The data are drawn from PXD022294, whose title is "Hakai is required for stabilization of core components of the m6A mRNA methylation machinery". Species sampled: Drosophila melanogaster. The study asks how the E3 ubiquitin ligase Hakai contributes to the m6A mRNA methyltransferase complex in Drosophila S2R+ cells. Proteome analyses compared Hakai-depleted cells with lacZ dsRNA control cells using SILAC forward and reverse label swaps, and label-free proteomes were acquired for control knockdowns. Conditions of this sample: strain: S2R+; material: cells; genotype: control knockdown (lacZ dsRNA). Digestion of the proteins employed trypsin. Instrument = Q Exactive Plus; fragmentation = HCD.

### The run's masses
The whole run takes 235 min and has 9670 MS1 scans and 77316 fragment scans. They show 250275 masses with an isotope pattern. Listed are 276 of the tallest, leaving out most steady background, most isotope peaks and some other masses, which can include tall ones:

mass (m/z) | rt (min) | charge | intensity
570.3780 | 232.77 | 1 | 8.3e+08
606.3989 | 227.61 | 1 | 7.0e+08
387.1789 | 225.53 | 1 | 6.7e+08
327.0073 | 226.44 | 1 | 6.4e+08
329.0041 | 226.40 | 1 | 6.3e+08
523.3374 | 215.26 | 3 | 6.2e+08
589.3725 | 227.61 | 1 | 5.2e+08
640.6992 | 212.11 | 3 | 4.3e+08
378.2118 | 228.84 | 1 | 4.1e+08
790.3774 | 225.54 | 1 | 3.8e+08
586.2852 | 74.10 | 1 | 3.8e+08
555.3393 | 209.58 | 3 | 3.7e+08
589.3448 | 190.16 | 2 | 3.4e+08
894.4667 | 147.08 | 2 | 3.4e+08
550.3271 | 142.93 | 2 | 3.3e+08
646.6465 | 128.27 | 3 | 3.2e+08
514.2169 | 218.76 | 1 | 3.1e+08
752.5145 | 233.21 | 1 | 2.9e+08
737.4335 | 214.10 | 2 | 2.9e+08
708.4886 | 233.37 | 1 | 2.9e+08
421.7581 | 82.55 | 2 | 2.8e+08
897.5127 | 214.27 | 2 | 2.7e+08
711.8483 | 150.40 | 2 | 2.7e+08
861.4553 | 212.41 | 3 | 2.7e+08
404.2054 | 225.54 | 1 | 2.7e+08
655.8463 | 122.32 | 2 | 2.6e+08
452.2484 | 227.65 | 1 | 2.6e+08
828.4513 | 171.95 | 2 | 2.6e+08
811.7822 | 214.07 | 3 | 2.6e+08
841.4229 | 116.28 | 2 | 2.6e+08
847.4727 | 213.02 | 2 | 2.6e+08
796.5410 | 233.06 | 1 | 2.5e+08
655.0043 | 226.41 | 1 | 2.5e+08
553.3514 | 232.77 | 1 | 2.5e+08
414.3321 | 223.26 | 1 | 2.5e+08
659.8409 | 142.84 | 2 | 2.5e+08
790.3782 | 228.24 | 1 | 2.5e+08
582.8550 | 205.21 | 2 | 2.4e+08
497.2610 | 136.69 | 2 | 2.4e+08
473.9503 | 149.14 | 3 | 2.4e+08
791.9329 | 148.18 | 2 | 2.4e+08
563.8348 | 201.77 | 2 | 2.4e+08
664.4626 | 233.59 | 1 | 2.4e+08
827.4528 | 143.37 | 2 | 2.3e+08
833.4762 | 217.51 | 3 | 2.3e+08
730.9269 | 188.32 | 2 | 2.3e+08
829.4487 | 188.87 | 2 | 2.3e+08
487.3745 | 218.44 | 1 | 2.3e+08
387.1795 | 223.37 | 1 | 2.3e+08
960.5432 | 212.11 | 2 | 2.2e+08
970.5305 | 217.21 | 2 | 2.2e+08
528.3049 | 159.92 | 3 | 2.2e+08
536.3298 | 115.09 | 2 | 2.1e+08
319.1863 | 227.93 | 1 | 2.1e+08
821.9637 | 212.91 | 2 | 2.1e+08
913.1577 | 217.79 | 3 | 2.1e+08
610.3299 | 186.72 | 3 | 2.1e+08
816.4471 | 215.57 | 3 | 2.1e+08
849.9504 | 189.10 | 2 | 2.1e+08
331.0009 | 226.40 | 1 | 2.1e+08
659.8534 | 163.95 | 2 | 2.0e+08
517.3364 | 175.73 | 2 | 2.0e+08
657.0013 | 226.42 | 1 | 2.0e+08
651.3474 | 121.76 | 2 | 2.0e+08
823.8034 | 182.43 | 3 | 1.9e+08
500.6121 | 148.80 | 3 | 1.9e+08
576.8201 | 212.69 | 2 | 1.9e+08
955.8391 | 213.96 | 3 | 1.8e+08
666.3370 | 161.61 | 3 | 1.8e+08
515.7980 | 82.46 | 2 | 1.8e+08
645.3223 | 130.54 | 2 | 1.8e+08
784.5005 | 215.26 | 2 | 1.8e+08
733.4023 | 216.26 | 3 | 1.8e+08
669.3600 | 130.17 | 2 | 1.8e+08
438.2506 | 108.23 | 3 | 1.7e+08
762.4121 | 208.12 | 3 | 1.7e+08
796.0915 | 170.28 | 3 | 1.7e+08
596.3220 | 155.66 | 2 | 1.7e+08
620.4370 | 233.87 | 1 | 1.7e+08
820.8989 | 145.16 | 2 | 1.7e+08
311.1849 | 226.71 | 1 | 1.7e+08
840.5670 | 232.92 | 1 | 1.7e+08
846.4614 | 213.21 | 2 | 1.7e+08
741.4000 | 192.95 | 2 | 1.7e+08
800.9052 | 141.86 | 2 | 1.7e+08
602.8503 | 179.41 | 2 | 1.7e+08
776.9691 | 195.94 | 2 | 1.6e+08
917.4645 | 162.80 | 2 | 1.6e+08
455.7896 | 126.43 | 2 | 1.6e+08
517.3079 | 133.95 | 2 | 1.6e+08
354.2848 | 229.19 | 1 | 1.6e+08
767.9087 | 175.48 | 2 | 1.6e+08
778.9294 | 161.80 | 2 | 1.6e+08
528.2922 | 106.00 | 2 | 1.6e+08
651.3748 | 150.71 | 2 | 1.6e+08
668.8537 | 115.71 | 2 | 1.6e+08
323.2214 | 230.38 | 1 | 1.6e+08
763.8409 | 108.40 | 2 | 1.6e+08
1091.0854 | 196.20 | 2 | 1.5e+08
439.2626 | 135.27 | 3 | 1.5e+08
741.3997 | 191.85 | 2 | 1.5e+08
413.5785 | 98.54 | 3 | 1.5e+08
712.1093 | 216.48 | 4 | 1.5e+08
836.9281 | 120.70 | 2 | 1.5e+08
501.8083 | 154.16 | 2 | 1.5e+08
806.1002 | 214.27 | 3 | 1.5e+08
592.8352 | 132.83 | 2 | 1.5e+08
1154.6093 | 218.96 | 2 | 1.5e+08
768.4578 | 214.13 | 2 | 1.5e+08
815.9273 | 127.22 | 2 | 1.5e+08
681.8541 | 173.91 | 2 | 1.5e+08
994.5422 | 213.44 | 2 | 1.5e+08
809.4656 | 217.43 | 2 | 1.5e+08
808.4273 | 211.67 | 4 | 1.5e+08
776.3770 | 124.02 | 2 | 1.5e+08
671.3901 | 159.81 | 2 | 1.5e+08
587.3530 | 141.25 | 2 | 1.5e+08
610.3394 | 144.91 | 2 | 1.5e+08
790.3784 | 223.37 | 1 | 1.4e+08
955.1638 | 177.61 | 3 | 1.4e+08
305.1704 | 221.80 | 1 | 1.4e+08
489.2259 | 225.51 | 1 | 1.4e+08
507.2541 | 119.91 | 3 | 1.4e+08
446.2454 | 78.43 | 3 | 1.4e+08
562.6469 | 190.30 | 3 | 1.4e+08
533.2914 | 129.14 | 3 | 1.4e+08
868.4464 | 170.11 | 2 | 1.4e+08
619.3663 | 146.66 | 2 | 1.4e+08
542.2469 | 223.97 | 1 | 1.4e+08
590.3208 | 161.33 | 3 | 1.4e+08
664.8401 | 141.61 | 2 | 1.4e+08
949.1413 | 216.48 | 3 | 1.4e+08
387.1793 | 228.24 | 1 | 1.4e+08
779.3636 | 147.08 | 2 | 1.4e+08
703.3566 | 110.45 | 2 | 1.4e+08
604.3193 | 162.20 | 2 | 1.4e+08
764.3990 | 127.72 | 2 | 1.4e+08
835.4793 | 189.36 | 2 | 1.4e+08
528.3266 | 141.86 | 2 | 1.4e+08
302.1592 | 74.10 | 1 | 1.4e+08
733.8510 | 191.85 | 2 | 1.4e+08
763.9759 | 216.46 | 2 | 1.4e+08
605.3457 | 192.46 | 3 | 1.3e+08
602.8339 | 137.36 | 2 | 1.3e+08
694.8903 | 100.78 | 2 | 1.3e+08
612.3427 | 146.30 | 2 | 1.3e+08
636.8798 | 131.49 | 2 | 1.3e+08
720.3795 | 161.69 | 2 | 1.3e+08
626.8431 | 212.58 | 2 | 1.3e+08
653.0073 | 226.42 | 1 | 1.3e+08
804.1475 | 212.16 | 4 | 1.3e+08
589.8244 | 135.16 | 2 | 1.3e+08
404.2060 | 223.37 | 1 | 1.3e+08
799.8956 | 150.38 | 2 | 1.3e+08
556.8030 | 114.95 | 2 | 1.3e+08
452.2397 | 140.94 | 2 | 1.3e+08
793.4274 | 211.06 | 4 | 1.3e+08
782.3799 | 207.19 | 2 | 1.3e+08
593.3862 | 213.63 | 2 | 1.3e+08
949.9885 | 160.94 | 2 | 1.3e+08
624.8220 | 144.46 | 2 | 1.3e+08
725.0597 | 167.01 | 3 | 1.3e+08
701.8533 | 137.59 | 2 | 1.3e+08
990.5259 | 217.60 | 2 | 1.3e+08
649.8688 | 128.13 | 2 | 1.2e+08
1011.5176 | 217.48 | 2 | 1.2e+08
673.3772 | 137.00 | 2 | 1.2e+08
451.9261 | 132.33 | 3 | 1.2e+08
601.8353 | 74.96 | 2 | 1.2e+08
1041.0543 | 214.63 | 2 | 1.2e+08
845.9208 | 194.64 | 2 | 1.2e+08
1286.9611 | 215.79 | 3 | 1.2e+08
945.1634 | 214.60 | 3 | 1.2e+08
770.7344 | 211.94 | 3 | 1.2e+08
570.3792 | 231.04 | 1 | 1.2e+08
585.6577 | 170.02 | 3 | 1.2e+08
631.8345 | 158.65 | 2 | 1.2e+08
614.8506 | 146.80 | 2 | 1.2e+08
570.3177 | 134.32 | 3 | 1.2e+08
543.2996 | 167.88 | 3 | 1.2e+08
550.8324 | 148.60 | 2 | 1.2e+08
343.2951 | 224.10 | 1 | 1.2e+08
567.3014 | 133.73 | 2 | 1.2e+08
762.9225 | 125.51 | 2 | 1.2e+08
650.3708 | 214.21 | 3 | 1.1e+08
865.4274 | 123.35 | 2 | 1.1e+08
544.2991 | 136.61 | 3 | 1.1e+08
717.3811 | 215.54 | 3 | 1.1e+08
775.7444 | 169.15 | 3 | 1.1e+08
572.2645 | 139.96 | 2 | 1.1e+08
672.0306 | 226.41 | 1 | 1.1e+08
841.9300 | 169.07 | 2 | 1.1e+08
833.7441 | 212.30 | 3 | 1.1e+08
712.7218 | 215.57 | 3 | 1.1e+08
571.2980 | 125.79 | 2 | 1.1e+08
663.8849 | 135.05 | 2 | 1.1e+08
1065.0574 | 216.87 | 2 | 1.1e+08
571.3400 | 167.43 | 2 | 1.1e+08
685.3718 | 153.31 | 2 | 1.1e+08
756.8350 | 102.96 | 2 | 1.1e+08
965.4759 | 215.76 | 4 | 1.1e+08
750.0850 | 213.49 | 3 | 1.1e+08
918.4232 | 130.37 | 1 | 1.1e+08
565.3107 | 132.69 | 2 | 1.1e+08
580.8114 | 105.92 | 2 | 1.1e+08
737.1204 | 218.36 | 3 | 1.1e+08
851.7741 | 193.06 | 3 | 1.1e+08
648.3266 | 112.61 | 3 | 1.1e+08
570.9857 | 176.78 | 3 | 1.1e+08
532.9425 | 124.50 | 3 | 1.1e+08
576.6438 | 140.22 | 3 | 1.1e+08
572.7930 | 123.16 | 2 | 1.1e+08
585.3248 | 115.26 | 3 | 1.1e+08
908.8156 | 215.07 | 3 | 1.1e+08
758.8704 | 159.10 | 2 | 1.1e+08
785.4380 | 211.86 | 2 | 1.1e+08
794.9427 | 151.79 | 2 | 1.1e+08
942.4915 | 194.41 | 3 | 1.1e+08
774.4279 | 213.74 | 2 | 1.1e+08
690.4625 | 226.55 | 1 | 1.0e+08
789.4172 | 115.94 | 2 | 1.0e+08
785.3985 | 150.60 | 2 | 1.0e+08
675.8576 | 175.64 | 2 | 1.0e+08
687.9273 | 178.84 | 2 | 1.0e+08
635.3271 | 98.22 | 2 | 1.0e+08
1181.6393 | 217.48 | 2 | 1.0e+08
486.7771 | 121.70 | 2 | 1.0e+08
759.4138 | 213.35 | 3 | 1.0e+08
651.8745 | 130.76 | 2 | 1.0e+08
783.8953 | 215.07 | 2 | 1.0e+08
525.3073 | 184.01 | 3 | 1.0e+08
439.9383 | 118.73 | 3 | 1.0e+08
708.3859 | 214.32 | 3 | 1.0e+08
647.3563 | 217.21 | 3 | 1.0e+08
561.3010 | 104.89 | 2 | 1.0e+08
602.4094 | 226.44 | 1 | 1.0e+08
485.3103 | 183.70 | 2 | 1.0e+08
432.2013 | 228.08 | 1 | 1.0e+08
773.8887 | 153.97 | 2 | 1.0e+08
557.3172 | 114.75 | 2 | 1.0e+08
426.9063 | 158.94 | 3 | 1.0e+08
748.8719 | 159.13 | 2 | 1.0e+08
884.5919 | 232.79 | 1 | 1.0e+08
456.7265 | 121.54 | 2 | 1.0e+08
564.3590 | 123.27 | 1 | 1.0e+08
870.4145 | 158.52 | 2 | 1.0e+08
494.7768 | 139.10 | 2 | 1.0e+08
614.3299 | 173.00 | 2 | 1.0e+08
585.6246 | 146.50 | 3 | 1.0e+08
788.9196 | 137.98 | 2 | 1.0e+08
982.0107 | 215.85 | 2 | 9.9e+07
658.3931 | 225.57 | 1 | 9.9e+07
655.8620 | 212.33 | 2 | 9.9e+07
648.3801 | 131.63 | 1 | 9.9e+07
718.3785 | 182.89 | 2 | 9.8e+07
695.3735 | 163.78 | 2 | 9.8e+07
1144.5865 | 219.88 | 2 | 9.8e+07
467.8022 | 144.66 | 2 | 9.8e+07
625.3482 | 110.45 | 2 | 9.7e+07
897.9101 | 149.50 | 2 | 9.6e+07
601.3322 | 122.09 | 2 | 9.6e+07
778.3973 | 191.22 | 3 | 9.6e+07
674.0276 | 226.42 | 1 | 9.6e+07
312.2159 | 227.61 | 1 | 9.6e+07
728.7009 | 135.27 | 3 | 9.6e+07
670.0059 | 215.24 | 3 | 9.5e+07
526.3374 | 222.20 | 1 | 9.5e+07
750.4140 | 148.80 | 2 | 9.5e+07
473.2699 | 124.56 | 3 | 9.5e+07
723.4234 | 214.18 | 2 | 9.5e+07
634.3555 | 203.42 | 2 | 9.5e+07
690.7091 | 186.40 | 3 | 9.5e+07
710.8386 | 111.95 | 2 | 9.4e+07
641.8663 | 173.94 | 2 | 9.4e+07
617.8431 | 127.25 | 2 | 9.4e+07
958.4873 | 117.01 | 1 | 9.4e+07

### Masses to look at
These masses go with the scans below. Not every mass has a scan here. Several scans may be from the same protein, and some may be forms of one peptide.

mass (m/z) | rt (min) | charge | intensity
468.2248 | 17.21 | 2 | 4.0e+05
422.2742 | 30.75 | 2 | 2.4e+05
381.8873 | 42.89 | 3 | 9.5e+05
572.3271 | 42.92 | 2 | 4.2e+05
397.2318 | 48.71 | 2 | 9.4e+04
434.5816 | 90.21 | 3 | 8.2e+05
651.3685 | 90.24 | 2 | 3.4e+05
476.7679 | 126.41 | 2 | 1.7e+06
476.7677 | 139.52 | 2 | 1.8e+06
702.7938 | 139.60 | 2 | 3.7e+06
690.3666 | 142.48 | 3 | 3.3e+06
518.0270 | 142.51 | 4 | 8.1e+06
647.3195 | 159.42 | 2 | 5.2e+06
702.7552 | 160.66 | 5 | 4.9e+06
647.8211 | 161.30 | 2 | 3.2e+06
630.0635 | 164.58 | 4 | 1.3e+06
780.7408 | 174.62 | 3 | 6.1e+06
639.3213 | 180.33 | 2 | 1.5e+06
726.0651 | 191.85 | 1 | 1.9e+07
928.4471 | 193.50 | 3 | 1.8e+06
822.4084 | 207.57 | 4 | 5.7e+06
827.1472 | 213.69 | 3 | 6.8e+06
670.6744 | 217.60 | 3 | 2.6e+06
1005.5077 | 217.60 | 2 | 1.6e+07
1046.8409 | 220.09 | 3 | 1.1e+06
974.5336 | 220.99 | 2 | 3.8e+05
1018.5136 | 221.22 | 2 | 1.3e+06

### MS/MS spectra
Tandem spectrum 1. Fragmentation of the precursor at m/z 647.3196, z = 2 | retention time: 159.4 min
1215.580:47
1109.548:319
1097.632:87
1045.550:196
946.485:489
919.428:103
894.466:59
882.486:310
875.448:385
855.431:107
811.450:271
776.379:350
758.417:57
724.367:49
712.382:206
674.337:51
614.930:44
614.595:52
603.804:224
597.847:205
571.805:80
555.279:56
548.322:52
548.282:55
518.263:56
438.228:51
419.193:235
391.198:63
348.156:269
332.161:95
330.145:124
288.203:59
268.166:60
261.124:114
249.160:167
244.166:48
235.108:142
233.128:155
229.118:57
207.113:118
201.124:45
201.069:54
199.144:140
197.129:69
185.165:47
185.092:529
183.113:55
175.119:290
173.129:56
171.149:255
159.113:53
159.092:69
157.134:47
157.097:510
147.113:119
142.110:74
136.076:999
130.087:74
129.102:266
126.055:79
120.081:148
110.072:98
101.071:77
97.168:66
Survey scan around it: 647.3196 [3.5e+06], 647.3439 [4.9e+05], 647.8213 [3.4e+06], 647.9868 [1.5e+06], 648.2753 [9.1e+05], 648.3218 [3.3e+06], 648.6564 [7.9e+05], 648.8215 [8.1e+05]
Peptide: SPYAVC[Nethylmaleimide]M[Oxidation]LIR, 99%
Protein: Coatomer subunit gamma (gammaCOP, Q8I0G5)
Fragment ions:
immonium Y 136.08
a2 157.10
y1 175.12
b2 185.09
internal YA-CO 207.11
internal PY-CO 233.13
internal YA 235.11
internal PY 261.12
y2 288.20
b3-H2O 330.15
internal PYA 332.16
b3 348.16
a4 391.20
b4 419.19
y6++ 438.23
b5 518.26
y4 548.32
y8++ 555.28
y9-CH4SO++ 571.81
y9++ 603.80
y5-CH4SO 712.38
y5 776.38
y6-CH4SO 811.45
y6 875.45
y7-CH4SO 882.49
y7 946.49
y8-CH4SO 1045.55
y8 1109.55

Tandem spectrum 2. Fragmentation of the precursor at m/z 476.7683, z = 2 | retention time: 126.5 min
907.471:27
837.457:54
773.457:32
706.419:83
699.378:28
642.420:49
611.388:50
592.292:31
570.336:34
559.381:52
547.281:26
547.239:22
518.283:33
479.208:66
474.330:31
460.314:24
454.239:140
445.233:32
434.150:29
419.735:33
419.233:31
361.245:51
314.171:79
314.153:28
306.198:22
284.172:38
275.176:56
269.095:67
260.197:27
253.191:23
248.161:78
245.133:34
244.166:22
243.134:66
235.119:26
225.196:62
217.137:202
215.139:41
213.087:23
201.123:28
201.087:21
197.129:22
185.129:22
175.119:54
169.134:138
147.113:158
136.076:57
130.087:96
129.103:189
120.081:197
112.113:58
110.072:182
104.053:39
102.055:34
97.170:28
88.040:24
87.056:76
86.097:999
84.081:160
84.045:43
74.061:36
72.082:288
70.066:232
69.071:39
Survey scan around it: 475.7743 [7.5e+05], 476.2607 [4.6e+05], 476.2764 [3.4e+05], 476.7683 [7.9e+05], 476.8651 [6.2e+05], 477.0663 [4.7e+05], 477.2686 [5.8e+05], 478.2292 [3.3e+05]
Peptide: C[Nethylmaleimide]IHILTK, 99%
Protein: Coatomer subunit gamma (gammaCOP, Q8I0G5)
Fragment ions:
immonium T 74.06
immonium K-NH3 84.08
immonium L/I 86.10
immonium H 110.07
y1-H2O 129.10
y1-NH3 130.09
y1 147.11
y2 248.16
y5++ 306.20
a2 314.15
y3 361.25
y4 474.33
b3 479.21
b4 592.29
y5 611.39
Apparently also in the isolation window: IMM[Oxidation]VSLLK/2 at m/z 475.77, with b2 245.13, y2 260.20, y4 460.31, y5 559.38, y6 706.42, y7 837.46

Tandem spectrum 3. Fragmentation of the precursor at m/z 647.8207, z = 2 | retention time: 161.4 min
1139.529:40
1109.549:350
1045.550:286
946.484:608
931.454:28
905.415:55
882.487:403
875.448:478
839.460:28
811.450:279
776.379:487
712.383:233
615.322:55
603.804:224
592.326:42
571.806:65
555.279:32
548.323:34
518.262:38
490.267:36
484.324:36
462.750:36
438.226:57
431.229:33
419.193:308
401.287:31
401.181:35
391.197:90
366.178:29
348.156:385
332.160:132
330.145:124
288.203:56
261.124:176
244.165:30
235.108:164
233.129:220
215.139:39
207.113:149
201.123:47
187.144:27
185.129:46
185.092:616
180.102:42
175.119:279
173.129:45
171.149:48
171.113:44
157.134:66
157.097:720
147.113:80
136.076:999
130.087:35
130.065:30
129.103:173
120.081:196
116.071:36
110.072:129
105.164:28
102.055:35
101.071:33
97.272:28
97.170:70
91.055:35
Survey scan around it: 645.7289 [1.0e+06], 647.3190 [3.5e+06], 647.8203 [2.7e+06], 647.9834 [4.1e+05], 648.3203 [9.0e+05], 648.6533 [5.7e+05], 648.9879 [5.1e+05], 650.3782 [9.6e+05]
Peptide: SPYAVC[Nethylmaleimide]M[Oxidation]LIR as its M+1 isotope, 99%
Protein: Coatomer subunit gamma (gammaCOP, Q8I0G5)
Fragment ions:
immonium Y 136.08
a2 157.10
internal AV 171.11
y1 175.12
b2 185.09
internal YA-CO 207.11
internal PY-CO 233.13
internal YA 235.11
internal PY 261.12
y2 288.20
b3-H2O 330.15
internal PYA 332.16
b3 348.16
a4 391.20
b4-H2O 401.18
y3 401.29
b4 419.19
internal PYAV 431.23
y6++ 438.23
y4-CH4SO 484.32
a5 490.27
b5 518.26
y4 548.32
y8++ 555.28
y9-CH4SO++ 571.81
y9++ 603.80
parent-CH4SO++ 615.32
y5-CH4SO 712.38
y5 776.38
y6-CH4SO 811.45
y6 875.45
y7-CH4SO 882.49
y7 946.48
y8-CH4SO 1045.55
y8 1109.55

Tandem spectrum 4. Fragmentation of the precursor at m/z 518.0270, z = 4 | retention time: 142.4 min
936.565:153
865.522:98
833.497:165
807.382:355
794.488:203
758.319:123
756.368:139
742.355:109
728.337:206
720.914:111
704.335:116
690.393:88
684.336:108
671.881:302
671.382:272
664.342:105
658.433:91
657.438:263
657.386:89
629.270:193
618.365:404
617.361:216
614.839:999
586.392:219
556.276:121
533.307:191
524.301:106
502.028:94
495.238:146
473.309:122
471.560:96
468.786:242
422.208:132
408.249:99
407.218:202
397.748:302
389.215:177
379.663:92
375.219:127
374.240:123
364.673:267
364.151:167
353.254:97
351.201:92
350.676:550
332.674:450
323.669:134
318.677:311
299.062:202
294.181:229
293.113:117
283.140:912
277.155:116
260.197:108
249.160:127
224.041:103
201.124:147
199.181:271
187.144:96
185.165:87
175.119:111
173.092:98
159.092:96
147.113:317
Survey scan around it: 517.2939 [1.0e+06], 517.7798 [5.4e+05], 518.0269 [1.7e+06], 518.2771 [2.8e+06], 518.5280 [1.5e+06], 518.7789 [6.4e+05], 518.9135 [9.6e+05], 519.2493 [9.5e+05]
Peptide: HKSEM[Oxidation]VIYEAAHAIVNLK, 99%
Protein: Coatomer subunit gamma (gammaCOP, Q8I0G5)
Fragment ions:
y1 147.11
y2 260.20
internal YEA 364.15
b6++ 364.67
y3 374.24
y7++ 397.75
y9++ 468.79
b12+++ 471.56
y4 473.31
b13+++ 495.24
parent-CH4SO++++ 502.03
y10-H2O++ 524.30
y10++ 533.31
y5 586.39
y11++ 614.84
b5 629.27
b6-CH4SO 664.34
y12++ 671.38
y12++ isotope 671.88
y13++ 720.91
b6 728.34
b13++ 742.36
y7 794.49
y8 865.52
y9 936.57

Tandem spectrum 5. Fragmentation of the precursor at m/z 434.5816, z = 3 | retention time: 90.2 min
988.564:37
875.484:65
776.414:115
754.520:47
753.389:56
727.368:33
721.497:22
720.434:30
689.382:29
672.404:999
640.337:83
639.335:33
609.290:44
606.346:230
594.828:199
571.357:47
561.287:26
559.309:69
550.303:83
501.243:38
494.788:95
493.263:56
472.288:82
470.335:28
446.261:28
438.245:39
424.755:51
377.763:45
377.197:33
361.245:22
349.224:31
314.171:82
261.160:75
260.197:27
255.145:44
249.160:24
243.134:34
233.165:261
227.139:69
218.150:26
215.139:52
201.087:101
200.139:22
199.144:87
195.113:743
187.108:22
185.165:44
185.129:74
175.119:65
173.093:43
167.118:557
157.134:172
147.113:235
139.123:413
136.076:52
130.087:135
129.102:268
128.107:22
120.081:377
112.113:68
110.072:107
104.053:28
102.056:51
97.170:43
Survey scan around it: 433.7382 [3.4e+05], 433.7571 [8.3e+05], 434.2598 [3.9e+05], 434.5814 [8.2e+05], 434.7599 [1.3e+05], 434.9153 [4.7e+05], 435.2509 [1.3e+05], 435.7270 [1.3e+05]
Peptide: LAELVSKDDLAK, 99%
Protein: Malic enzyme (Men, Q9NIW2)
Fragment ions:
immonium E 102.06
y1-H2O 129.10
y1-NH3 130.09
y1 147.11
a2 157.13
b2-H2O 167.12
b2 185.13
y2-H2O 200.14
y2 218.15
b3 314.17
y8++ 438.25
y4 446.26
y9++ 494.79
y10-H2O++ 550.30
y10++ 559.31
y5 561.29
y11++ 594.83
y6 689.38
y7 776.41
y8 875.48
y9 988.56

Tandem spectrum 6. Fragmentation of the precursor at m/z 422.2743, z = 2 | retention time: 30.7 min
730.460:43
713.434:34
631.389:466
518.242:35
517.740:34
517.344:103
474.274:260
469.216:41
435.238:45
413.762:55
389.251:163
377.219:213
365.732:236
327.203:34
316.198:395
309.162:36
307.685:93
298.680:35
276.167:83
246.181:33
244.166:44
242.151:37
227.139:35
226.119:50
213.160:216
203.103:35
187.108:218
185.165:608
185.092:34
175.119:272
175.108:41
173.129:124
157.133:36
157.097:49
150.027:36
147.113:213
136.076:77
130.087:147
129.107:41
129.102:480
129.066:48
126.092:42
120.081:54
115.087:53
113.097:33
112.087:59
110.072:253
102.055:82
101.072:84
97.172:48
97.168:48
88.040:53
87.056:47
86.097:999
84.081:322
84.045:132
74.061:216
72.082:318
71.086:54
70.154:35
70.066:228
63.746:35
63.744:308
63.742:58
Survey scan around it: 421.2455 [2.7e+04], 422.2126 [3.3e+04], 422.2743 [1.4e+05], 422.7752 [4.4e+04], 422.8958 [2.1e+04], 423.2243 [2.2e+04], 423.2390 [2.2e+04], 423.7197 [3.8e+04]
Peptide: LVNKLTR, 99%
Protein: Coatomer subunit gamma (gammaCOP, Q8I0G5)
Fragment ions:
immonium V 72.08
immonium T 74.06
immonium K-NH3 84.08
immonium L/I 86.10
immonium N 87.06
immonium R-NH3 112.09
y1 175.12
a2 185.17
b2 213.16
y2 276.17
y5-NH3++ 307.69
y5++ 316.20
b3 327.20
y6++ 365.73
y3 389.25
parent-NH3++ 413.76
y4 517.34
y5 631.39
y6-NH3 713.43
y6 730.46

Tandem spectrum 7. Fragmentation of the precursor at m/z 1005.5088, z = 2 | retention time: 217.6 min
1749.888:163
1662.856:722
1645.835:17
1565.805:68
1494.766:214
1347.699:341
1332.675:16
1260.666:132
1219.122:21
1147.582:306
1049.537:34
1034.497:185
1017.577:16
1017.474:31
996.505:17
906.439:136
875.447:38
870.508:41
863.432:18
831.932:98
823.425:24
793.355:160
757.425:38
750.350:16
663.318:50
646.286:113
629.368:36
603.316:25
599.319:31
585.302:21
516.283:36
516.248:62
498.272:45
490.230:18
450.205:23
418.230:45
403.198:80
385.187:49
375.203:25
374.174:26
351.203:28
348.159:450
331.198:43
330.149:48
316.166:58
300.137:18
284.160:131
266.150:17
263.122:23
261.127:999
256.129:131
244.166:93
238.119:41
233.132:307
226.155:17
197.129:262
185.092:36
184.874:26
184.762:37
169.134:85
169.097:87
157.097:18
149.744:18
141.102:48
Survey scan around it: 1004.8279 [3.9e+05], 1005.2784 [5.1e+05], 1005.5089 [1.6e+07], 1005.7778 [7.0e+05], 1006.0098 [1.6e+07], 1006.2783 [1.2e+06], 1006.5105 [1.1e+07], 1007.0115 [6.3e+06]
Peptide: M[Oxidation]LSPAFSILQLFC[Nethylmaleimide]SSPK, 99%
Protein: Coatomer subunit gamma (gammaCOP, Q8I0G5)
Fragment ions:
internal PA-CO 141.10
internal SP-CO 157.10
internal PA 169.10
internal SP 185.09
b2-CH4SO 197.13
y2-H2O 226.16
a2 233.13
internal SPA-H2O 238.12
y2 244.17
internal SPA 256.13
b2 261.13
b3-CH4SO 284.16
internal PAF 316.17
b3-H2O 330.15
y3 331.20
b3 348.16
internal SPAF 403.20
y4 418.23
b5 516.25
internal PAFSI 516.28
b6-CH4SO 599.32
internal PAFSIL 629.37
y5 646.29
b6 663.32
b7 750.35
y6 793.36
y14-NH3++ 823.43
y14++ 831.93
b8 863.43
y15++ 875.45
y7 906.44
parent-H2O++ 996.51
y8-NH3 1017.47
y8 1034.50
y9 1147.58
y10 1260.67
y11 1347.70
y12 1494.77
y13 1565.81
y14-NH3 1645.84
y14 1662.86
y15 1749.89

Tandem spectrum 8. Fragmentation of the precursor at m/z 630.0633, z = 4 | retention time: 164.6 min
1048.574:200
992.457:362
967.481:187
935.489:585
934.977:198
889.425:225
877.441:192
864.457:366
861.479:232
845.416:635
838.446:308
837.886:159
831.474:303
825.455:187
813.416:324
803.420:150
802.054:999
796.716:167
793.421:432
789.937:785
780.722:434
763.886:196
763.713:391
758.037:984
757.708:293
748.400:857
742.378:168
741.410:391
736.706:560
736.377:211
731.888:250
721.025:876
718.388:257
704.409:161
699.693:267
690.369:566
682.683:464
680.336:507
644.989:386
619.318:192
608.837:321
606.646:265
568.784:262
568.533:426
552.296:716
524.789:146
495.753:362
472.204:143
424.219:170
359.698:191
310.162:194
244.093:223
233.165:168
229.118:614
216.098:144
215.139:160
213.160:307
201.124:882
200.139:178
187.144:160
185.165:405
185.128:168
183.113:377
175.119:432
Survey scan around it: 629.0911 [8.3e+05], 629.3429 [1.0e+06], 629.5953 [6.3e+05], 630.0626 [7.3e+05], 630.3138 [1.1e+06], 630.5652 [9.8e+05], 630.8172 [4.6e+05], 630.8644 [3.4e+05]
Peptide: LDQDLDKYM[Oxidation]YLISLSERNER, 99%
Protein: Malic enzyme (Men, Q9NIW2)
Fragment ions:
y1 175.12
a2 201.12
b2 229.12
b4 472.20
y8++ 495.75
y9++ 552.30
y14+++ 606.65
y10++ 608.84
y15+++ 644.99
y16+++ 682.68
y11++ 690.37
y17+++ 721.03
y12-CH4SO++ 731.89
y18+++ 763.71
y12++ 763.89
y19+++ 802.05
y13-CH4SO++ 813.42
y13++ 845.42
Apparently also in the isolation window: DLSHVQLAAPPLSSHVIPVQNYK/4 at m/z 629.09, with y3 424.22, b6 680.34, y6 748.40, b7 793.42, y7 861.48, b8 864.46, b9 935.49

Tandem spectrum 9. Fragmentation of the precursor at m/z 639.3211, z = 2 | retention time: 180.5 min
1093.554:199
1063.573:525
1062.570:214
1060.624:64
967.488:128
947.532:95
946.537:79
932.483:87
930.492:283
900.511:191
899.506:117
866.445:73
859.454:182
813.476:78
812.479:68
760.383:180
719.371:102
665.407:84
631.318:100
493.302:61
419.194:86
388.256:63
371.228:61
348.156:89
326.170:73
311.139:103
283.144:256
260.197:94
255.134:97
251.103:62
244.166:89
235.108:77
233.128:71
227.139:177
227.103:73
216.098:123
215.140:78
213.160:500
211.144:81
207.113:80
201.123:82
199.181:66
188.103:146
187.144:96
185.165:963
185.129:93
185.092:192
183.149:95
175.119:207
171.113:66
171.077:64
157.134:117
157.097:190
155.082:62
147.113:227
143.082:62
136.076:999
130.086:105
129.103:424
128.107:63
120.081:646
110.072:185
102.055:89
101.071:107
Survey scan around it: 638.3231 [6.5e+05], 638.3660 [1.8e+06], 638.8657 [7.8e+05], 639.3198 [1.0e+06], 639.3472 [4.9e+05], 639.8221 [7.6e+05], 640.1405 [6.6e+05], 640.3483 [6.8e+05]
Relative to scan 1, this peptide measures about 16.00 Da lighter. Shared peaks include that scan's b2, b3, b4 and y1. Moved by the same mass: that scan's y5 to 760.38, y6 to 859.45, y7 to 930.49, y8 to 1093.55.
Peptide: SPYAVC[Nethylmaleimide]MLIR, 99%
Protein: Coatomer subunit gamma (gammaCOP, Q8I0G5)
Fragment ions:
immonium Y 136.08
a2 157.10
y1 175.12
b2 185.09
b3 348.16
b4 419.19
y5 760.38
y6 859.45
y7 930.49
y8 1093.55

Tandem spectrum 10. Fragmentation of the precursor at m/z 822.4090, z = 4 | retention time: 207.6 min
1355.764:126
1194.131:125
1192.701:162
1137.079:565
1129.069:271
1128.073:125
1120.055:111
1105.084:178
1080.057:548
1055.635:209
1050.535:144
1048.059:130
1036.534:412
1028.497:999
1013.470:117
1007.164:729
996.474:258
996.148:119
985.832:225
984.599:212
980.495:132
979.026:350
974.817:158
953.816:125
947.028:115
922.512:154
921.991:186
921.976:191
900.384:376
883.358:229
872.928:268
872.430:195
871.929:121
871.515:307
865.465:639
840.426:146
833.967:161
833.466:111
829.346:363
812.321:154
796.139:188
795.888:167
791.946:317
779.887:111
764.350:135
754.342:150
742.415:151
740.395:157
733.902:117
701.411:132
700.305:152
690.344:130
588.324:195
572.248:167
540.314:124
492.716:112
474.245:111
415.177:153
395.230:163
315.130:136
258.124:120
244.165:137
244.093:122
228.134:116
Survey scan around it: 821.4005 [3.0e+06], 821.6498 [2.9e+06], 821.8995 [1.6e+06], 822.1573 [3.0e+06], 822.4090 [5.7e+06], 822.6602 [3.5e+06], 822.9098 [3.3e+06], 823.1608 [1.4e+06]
Peptide: WANEAQEALNSDNIM[Oxidation]VQYHALGLLYHIR as its M+1 isotope, 99%
Protein: Coatomer subunit gamma (gammaCOP, Q8I0G5)
Fragment ions:
internal LN 228.13
internal NE 244.09
b2 258.12
internal ANE 315.13
b5 572.25
y4 588.32
b6 700.31
y5 701.41
y12-NH3++ 733.90
y12++ 742.42
y13++ 791.95
b7-NH3 812.32
b7 829.35
y14-CH4SO++ 833.47
y14-CH4SO++ isotope 833.97
y14++ 865.47
y7 871.52
b8-NH3 883.36
b8 900.38
y16-CH4SO++ 947.03
y16++ 979.03
y8 984.60
b9 1013.47
y17++ 1036.53
y18-CH4SO++ 1048.06
y9 1055.64
y18++ 1080.06
y19-CH4SO++ 1105.08
y19-H2O++ 1128.07
y19++ 1137.08
y10 1192.70
y11 1355.76

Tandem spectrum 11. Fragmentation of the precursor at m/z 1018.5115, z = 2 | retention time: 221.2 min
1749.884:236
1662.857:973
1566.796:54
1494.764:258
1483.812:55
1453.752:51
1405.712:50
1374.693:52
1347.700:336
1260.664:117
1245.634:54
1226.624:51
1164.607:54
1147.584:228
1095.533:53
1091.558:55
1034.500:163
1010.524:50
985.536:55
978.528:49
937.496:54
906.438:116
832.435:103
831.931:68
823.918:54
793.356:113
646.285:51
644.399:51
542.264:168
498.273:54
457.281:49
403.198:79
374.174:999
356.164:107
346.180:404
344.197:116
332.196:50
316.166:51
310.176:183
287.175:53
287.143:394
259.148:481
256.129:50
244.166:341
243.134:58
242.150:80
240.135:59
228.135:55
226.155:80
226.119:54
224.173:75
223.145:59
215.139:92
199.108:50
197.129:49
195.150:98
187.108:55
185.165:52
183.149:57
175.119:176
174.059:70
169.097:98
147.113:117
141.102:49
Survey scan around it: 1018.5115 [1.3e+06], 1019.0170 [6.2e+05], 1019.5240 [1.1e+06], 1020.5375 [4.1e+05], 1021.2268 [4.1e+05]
Relative to scan 7, this peptide measures about 26.01 Da heavier. The peaks in common include scan 7's y8, y9, y10, y11, y12, y14, y14++ and y15. Moved by the same mass: scan 7's b3 to 374.17, b5 to 542.26.
Peptide: [Acetyl]-MLSPAFSILQLFC[Nethylmaleimide]SSPK, 85%
Protein: Coatomer subunit gamma (gammaCOP, Q8I0G5)
Fragment ions:
internal PA-CO 141.10
y1 147.11
internal PA 169.10
b1 174.06
y2-H2O 226.16
internal LQ 242.15
y2 244.17
internal SPA 256.13
a2 259.15
b2 287.14
internal PAF 316.17
a3 346.18
b3-H2O 356.16
b3 374.17
internal SPAF 403.20
b5 542.26
y5 646.29
y6 793.36
y14++ 831.93
y14++ isotope 832.44
y7 906.44
y8 1034.50
y9 1147.58
y10 1260.66
y11 1347.70
y12 1494.76
y14 1662.86
y15 1749.88

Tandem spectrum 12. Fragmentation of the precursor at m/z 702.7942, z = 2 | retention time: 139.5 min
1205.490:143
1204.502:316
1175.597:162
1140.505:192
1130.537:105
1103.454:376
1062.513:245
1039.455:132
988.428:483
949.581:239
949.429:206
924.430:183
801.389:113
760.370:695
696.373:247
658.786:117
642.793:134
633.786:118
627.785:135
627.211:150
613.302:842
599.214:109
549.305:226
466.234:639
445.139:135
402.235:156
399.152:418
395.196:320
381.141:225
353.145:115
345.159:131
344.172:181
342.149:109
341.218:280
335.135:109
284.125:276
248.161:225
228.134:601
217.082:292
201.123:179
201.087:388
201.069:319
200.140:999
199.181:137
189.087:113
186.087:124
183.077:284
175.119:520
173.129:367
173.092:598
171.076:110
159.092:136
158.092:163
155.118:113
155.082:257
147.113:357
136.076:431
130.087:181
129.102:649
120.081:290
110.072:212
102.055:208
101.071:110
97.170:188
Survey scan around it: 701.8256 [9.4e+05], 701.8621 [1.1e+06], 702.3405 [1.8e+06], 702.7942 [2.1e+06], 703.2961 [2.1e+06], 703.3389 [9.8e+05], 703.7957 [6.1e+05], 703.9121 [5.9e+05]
Peptide: EATDC[Nethylmaleimide]FFAM[Oxidation]TK, 99%
Protein: Coatomer subunit gamma (gammaCOP, Q8I0G5)
Fragment ions:
a1 102.06
immonium F 120.08
y1-H2O 129.10
y1-NH3 130.09
y1 147.11
a2 173.09
b2-H2O 183.08
internal TD-CO 189.09
b2 201.09
internal TD 217.08
y2 248.16
b3-H2O 284.13
y3 395.20
b4-H2O 399.15
y4-CH4SO 402.24
internal TDC[Nethylmaleimide] 445.14
y4 466.23
y5-CH4SO 549.31
y5 613.30
b5-H2O 627.21
y6-CH4SO 696.37
y6 760.37
y7-CH4SO 924.43
y7 988.43
y8-CH4SO 1039.46
y8 1103.45
y9-CH4SO 1140.51
y9 1204.50

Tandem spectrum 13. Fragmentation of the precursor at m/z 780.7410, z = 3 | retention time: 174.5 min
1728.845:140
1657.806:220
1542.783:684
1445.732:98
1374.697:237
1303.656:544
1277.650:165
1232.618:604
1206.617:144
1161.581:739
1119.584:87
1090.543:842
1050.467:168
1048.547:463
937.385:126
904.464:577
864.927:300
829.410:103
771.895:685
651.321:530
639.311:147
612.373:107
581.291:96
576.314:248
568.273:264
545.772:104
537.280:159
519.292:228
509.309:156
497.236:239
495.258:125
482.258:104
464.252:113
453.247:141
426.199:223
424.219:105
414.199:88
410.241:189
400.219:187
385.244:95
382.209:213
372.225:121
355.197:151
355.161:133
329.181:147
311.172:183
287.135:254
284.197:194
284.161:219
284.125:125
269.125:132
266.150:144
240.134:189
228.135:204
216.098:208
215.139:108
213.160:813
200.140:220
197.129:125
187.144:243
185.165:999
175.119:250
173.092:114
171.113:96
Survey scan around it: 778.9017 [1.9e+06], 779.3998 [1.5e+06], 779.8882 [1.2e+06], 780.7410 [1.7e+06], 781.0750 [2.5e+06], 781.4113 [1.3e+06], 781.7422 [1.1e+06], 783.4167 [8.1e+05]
Peptide: unidentified

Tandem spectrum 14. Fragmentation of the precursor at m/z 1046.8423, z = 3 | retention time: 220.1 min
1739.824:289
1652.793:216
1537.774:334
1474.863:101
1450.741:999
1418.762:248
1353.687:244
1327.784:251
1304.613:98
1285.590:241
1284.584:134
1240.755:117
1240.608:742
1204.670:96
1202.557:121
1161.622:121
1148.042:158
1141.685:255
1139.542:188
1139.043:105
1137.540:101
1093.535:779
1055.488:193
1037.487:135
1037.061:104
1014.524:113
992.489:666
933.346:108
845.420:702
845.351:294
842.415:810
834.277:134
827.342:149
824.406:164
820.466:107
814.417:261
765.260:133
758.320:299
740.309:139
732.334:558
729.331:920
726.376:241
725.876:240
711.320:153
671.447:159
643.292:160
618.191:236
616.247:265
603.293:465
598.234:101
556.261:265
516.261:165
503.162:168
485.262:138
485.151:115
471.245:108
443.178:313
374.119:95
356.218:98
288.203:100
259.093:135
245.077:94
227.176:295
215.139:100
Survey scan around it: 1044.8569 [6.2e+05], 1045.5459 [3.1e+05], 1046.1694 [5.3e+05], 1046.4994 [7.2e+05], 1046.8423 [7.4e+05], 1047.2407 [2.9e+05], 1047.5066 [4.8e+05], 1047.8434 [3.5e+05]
Peptide: LIEEEDIPSEELSDSPLFTFIESC[Nethylmaleimide]LR as its M+2 isotope, 99%
Protein: Coatomer subunit gamma (gammaCOP, Q8I0G5)
Fragment ions:
b2 227.18
internal ED 245.08
internal EE 259.09
y2 288.20
b3 356.22
internal EED 374.12
internal PSEE 443.18
b4 485.26
internal EEED 503.16
y3 516.26
internal PSEEL 556.26
y4 603.29
internal PSEELS 643.29
b6-H2O 711.32
y11++ 725.88
y11++ isotope 726.38
b6 729.33
y5 732.33
a7 814.42
b7-H2O 824.41
b7 842.42
y6 845.42
y7 992.49
y8 1093.54
b10-H2O 1137.54
y19-H2O++ 1139.04
y19-NH3++ 1139.54
y19++ 1148.04
y9 1240.61
b11 1284.58
b11 isotope 1285.59
y10 1353.69
y11 1450.74
y12 1537.77
y13 1652.79
y14 1739.82

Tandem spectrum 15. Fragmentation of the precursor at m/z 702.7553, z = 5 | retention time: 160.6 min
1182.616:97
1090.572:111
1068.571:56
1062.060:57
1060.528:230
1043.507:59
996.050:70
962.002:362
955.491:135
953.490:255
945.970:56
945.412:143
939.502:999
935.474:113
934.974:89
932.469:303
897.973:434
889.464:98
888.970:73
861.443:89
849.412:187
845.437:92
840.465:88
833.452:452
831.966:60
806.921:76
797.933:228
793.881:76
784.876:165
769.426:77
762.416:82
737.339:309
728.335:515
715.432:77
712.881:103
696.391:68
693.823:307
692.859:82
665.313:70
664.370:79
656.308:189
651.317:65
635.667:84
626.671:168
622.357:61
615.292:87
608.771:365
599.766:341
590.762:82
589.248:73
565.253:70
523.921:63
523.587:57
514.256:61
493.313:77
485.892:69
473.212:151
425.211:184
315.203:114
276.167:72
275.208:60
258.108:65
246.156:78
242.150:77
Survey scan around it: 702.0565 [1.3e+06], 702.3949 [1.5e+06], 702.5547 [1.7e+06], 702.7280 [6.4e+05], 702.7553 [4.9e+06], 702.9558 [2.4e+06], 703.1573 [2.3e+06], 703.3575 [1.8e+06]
Peptide: no peptide assigned

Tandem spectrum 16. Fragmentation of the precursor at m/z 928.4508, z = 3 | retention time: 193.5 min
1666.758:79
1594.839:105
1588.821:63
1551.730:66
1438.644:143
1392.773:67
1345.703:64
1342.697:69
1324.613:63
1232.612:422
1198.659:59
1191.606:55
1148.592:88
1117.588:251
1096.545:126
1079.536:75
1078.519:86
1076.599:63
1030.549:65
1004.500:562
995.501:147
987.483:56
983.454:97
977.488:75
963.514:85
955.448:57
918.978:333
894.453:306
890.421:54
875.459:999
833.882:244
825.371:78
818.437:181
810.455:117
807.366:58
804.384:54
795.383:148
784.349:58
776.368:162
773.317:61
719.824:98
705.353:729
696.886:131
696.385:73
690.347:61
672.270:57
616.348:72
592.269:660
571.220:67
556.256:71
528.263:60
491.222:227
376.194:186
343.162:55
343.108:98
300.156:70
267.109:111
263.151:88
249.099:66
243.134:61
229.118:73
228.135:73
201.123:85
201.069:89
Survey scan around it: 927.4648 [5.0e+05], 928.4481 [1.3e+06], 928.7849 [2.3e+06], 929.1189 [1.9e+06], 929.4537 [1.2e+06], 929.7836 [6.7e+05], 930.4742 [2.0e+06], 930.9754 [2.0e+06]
Peptide: VAM[Oxidation]THPAAVTTC[Nethylmaleimide]NLDLEGLITDSNR, 99%
Protein: Coatomer subunit gamma (gammaCOP, Q8I0G5)
Fragment ions:
internal VT 201.12
internal NL 228.14
internal LD 229.12
internal LE 243.13
internal LEG 300.16
internal C[Nethylmaleimide]N 343.11
internal NLD 343.16
y3 376.19
y4 491.22
a5 528.26
b5 556.26
internal C[Nethylmaleimide]NLD 571.22
y5 592.27
y6 705.35
b13++ 719.82
b14++ 776.37
b8 795.38
y7 818.44
b15-NH3++ 825.37
b15++ 833.88
y8 875.46
b16++ 890.42
b9 894.45
b10-H2O 977.49
b18++ 983.45
y9-NH3 987.48
b10 995.50
y9 1004.50
b11 1096.55
y10 1117.59
y11 1232.61
b12 1324.61
y12 1345.70
b13 1438.64
b14 1551.73
b15 1666.76

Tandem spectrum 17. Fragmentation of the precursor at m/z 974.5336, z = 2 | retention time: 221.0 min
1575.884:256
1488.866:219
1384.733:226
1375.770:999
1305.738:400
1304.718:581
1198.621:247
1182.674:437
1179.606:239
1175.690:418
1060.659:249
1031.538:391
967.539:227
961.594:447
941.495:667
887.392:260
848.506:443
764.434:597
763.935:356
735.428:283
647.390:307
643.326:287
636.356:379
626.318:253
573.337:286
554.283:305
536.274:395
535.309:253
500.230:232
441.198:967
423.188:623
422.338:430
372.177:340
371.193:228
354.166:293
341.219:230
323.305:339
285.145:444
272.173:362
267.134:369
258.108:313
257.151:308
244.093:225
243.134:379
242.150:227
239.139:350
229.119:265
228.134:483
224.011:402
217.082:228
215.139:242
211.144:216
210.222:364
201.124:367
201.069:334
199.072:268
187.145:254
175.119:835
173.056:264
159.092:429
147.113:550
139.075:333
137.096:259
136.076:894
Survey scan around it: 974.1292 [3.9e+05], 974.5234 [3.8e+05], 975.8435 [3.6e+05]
Peptide: no peptide assigned

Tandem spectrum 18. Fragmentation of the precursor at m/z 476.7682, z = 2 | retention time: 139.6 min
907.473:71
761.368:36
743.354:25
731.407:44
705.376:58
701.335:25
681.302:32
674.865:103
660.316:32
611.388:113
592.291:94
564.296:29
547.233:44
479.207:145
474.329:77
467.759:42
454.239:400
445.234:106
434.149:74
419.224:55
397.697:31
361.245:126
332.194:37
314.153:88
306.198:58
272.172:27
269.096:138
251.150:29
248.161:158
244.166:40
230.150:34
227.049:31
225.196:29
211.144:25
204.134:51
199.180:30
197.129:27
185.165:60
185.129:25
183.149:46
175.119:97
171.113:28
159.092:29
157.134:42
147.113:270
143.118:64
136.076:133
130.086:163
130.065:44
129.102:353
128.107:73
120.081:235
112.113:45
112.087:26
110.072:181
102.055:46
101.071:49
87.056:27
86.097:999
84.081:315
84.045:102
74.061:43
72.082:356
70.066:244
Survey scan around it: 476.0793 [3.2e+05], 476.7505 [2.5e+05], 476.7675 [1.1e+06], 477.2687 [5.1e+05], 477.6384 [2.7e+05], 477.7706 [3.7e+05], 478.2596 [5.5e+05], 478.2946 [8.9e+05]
The same precursor as scan 2, but 13 min later. Recurring here: that scan's b3, b4, y1, y2, y3, y4, y5 and y5++.
Peptide: C[Nethylmaleimide]IHILTK, 99%
Protein: Coatomer subunit gamma (gammaCOP, Q8I0G5)
Fragment ions:
immonium T 74.06
immonium K-NH3 84.08
immonium L/I 86.10
immonium H 110.07
y1-H2O 129.10
y1-NH3 130.09
y1 147.11
y2-H2O 230.15
y2 248.16
y5++ 306.20
a2 314.15
y3 361.25
parent-H2O++ 467.76
y4 474.33
b3 479.21
a4 564.30
b4 592.29
y5 611.39
b5 705.38

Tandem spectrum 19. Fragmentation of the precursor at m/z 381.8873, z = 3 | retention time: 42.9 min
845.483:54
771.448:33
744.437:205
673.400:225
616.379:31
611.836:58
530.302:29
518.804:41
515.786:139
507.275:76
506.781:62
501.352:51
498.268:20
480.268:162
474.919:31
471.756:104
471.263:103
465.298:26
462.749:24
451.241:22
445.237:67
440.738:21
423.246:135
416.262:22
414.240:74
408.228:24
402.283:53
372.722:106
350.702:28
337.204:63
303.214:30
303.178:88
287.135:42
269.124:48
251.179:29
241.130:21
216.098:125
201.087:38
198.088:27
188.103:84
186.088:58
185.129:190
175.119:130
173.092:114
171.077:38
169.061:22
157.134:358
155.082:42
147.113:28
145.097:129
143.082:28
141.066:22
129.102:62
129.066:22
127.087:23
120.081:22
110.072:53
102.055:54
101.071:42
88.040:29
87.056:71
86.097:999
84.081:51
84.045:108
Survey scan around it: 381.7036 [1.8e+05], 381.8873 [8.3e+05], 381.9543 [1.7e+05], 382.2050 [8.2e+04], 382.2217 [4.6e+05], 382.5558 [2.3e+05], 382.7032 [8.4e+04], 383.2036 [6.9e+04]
Peptide: LANTAGDVVKR, 99%
Protein: Coatomer subunit gamma (gammaCOP, Q8I0G5)
Fragment ions:
immonium K-NH3 84.08
immonium L/I 86.10
immonium N 87.06
immonium D 88.04
internal AG-CO 101.07
internal AG 129.07
internal TA-CO 145.10
internal TA-H2O 155.08
a2 157.13
internal TA 173.09
y1 175.12
b2 185.13
internal AN 186.09
internal NT-CO 188.10
internal NT-H2O 198.09
internal NT 216.10
y4++ 251.18
internal ANT-H2O 269.12
internal ANT 287.14
y2 303.21
y6++ 337.20
y7++ 372.72
y3 402.28
y8-H2O++ 414.24
y8++ 423.25
y9-NH3++ 471.76
y9++ 480.27
y4 501.35
y10-H2O++ 506.78
y10-NH3++ 507.28
y10++ 515.79
y5 616.38
y6 673.40
y7 744.44
y8 845.48

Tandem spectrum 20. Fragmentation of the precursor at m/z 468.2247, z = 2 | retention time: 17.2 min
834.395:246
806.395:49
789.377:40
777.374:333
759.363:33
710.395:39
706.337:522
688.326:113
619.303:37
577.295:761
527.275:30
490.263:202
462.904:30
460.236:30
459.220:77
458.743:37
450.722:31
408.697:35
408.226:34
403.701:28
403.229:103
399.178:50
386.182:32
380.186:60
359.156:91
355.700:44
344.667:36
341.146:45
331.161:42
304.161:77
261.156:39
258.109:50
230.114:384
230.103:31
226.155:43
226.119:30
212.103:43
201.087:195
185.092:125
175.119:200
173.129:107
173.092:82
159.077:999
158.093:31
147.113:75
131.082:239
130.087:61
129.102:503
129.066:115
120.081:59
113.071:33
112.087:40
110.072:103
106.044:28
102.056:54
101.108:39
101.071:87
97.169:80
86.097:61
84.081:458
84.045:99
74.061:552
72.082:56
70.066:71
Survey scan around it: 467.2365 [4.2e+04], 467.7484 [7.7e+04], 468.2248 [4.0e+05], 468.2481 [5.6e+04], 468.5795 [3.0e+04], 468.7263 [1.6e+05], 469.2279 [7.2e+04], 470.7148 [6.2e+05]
Peptide: TGAESSVER, 99%
Protein: Coatomer subunit gamma (gammaCOP, Q8I0G5)
Fragment ions:
immonium V 72.08
a1 74.06
immonium E-H2O 84.05
internal GA-CO 101.07
immonium E 102.06
immonium R-NH3 112.09
internal GA 129.07
a2 131.08
y1-NH3 158.09
b2 159.08
internal AE-CO 173.09
y1 175.12
internal AE 201.09
b3-H2O 212.10
b3 230.11
internal GAE 258.11
y2 304.16
a4 331.16
b4-H2O 341.15
y6-H2O++ 344.67
b4 359.16
y7-H2O++ 380.19
y3 403.23
y8-H2O++ 408.70
parent-H2O++ 459.22
y4 490.26
y5 577.30
y6-H2O 688.33
y6 706.34
y7-H2O 759.36
y7 777.37
y8 834.40

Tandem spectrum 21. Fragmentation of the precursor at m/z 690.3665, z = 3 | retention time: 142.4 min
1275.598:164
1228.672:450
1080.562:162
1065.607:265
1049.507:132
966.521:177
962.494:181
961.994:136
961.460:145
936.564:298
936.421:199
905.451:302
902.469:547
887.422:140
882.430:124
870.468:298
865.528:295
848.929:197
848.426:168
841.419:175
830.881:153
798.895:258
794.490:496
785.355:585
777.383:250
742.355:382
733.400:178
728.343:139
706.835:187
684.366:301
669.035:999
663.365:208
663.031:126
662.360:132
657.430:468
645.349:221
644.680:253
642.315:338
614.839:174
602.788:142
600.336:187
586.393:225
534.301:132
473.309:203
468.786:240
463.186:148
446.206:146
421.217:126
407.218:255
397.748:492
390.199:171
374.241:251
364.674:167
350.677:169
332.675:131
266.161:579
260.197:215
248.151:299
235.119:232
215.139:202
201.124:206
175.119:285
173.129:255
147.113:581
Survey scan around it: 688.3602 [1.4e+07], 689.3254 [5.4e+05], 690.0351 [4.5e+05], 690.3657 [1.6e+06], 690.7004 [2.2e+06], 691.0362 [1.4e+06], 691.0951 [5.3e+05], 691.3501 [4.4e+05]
Same neutral mass as scan 4, in a different charge state and at about the same time. Recurring here: scan 4's y4, y5, y7, y7++, y8, y9, y9++ and y11++.
Peptide: HKSEM[Oxidation]VIYEAAHAIVNLK, 99%
Protein: Coatomer subunit gamma (gammaCOP, Q8I0G5)
Fragment ions:
y1 147.11
b2-H2O 248.15
y2 260.20
b2 266.16
b6++ 364.67
y3 374.24
y7++ 397.75
b7++ 421.22
internal SEM[Oxidation]V 463.19
y9++ 468.79
y4 473.31
y5 586.39
b10++ 602.79
y11++ 614.84
y17+++ 644.68
y6 657.43
parent-CH4SO+++ 669.04
parent-H2O+++ 684.37
b12++ 706.84
b6 728.34
b13++ 742.36
y7 794.49
b14++ 798.90
b7 841.42
b15++ 848.43
b15++ isotope 848.93
y8 865.53
y16-CH4SO++ 870.47
y16++ 902.47
b16++ 905.45
y9 936.56
b17++ 961.99
b17++ isotope 962.49
y17++ 966.52
y10 1065.61
y11 1228.67
b11 1275.60

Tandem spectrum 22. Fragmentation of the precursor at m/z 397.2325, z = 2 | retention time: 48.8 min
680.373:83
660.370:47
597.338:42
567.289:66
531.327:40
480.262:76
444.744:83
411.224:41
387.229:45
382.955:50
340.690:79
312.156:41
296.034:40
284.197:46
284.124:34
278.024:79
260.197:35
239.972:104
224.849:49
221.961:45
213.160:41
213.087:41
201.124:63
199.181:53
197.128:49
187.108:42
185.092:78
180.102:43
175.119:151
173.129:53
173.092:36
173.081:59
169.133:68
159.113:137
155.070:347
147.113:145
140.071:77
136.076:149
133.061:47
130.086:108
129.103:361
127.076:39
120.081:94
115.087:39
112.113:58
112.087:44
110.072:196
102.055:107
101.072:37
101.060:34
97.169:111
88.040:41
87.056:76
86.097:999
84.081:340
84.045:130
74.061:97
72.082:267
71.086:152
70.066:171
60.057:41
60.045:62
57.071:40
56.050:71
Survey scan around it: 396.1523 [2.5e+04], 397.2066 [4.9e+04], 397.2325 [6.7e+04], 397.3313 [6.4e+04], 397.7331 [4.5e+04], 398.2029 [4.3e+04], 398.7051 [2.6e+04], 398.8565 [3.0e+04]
Peptide: IISSAFR, 70%
Protein: 5-hydroxytryptamine (Serotonin) receptor 2B, isoform E (5-HT2B, A0A0B4KFU6), if the peptide is right
Fragment ions:
immonium S 60.05
immonium L/I 86.10
immonium R-NH3 112.09
immonium F 120.08
y1 175.12
a2 199.18
y6++ 340.69
y5 567.29
y6 680.37

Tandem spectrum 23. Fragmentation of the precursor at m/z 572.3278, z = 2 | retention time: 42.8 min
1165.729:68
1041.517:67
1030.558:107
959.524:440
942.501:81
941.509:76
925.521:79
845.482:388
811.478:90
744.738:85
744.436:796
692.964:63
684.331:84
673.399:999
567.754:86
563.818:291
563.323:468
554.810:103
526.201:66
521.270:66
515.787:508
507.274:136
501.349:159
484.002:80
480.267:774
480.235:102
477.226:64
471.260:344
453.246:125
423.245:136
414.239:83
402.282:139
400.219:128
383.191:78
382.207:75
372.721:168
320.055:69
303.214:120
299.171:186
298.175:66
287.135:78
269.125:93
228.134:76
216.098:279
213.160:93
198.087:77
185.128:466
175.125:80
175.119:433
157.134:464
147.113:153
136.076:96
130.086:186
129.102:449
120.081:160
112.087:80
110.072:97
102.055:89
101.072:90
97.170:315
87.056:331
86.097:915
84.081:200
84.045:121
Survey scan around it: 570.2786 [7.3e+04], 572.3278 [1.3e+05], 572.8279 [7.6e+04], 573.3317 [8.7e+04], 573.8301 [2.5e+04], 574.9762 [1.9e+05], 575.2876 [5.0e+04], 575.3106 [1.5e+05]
Same neutral mass as scan 19, at another charge and at about the same time. Recurring here: that scan's y4, y6, y7, y7++, y8, y8++, y9++ and y10++.
Peptide: LANTAGDVVKR, 99%
Protein: Coatomer subunit gamma (gammaCOP, Q8I0G5)
Fragment ions:
immonium K-NH3 84.08
immonium L/I 86.10
immonium N 87.06
immonium R-NH3 112.09
a2 157.13
y1 175.12
b2 185.13
internal NT-H2O 198.09
internal NT 216.10
internal ANT-H2O 269.13
internal ANT 287.14
b3 299.17
y2 303.21
y7++ 372.72
b4-H2O 382.21
b4-NH3 383.19
b4 400.22
y3 402.28
y8-H2O++ 414.24
y8++ 423.25
b5-H2O 453.25
b5 471.26
y9++ 480.27
y4 501.35
y10-NH3++ 507.27
y10++ 515.79
parent-H2O++ 563.32
parent-NH3++ 563.82
y6 673.40
y7 744.44
y8 845.48
y9-H2O 941.51
y9-NH3 942.50
y9 959.52
y10 1030.56

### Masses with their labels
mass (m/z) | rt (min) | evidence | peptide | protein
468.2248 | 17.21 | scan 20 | TGAESSVER | gammaCOP
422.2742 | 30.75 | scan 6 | LVNKLTR | gammaCOP
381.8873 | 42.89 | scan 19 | LANTAGDVVKR | gammaCOP
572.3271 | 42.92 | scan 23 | LANTAGDVVKR | gammaCOP
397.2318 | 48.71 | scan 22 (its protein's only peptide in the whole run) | IISSAFR (uncertain) | 5-HT2B, if the peptide is right (rests on one peptide)
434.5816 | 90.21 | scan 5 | LAELVSKDDLAK | Men
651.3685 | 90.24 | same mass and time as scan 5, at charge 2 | LAELVSKDDLAK | Men
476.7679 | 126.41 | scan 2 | C[Nethylmaleimide]IHILTK | gammaCOP
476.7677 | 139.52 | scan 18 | C[Nethylmaleimide]IHILTK | gammaCOP
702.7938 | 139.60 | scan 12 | EATDC[Nethylmaleimide]FFAM[Oxidation]TK | gammaCOP
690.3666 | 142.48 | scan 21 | HKSEM[Oxidation]VIYEAAHAIVNLK | gammaCOP
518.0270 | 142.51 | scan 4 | HKSEM[Oxidation]VIYEAAHAIVNLK | gammaCOP
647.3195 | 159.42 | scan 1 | SPYAVC[Nethylmaleimide]M[Oxidation]LIR | gammaCOP
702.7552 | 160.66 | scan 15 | no label | -
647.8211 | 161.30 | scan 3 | SPYAVC[Nethylmaleimide]M[Oxidation]LIR as its M+1 isotope | gammaCOP
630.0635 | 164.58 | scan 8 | LDQDLDKYM[Oxidation]YLISLSERNER | Men
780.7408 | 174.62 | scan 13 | no label | -
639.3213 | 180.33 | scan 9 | SPYAVC[Nethylmaleimide]MLIR | gammaCOP
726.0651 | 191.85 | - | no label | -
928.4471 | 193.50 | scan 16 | VAM[Oxidation]THPAAVTTC[Nethylmaleimide]NLDLEGLITDSNR | gammaCOP
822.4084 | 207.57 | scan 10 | WANEAQEALNSDNIM[Oxidation]VQYHALGLLYHIR as its M+1 isotope | gammaCOP
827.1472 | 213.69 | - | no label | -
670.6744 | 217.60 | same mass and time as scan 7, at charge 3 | M[Oxidation]LSPAFSILQLFC[Nethylmaleimide]SSPK | gammaCOP
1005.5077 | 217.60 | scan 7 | M[Oxidation]LSPAFSILQLFC[Nethylmaleimide]SSPK | gammaCOP
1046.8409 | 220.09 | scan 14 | LIEEEDIPSEELSDSPLFTFIESC[Nethylmaleimide]LR as its M+2 isotope | gammaCOP
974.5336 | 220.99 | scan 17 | no label | -
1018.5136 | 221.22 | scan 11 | [Acetyl]-MLSPAFSILQLFC[Nethylmaleimide]SSPK | gammaCOP

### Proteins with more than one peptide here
- Scans 1, 2, 3, 4, 6, 7, 9, 10, 11, 12, 14, 16, 18, 19, 20, 21 and 23: 11 peptides of Coatomer subunit gamma (gammaCOP, Q8I0G5). These scans cover residues 49-55, 70-80, 171-209, 219-225, 230-239, 244-287, 293-309, 323-347 and 360-368 of its 883 residues.
- Scans 5 and 8: 2 peptides of Malic enzyme (Men, Q9NIW2). These scans cover residues 268-287 and 689-700 of its 763 residues.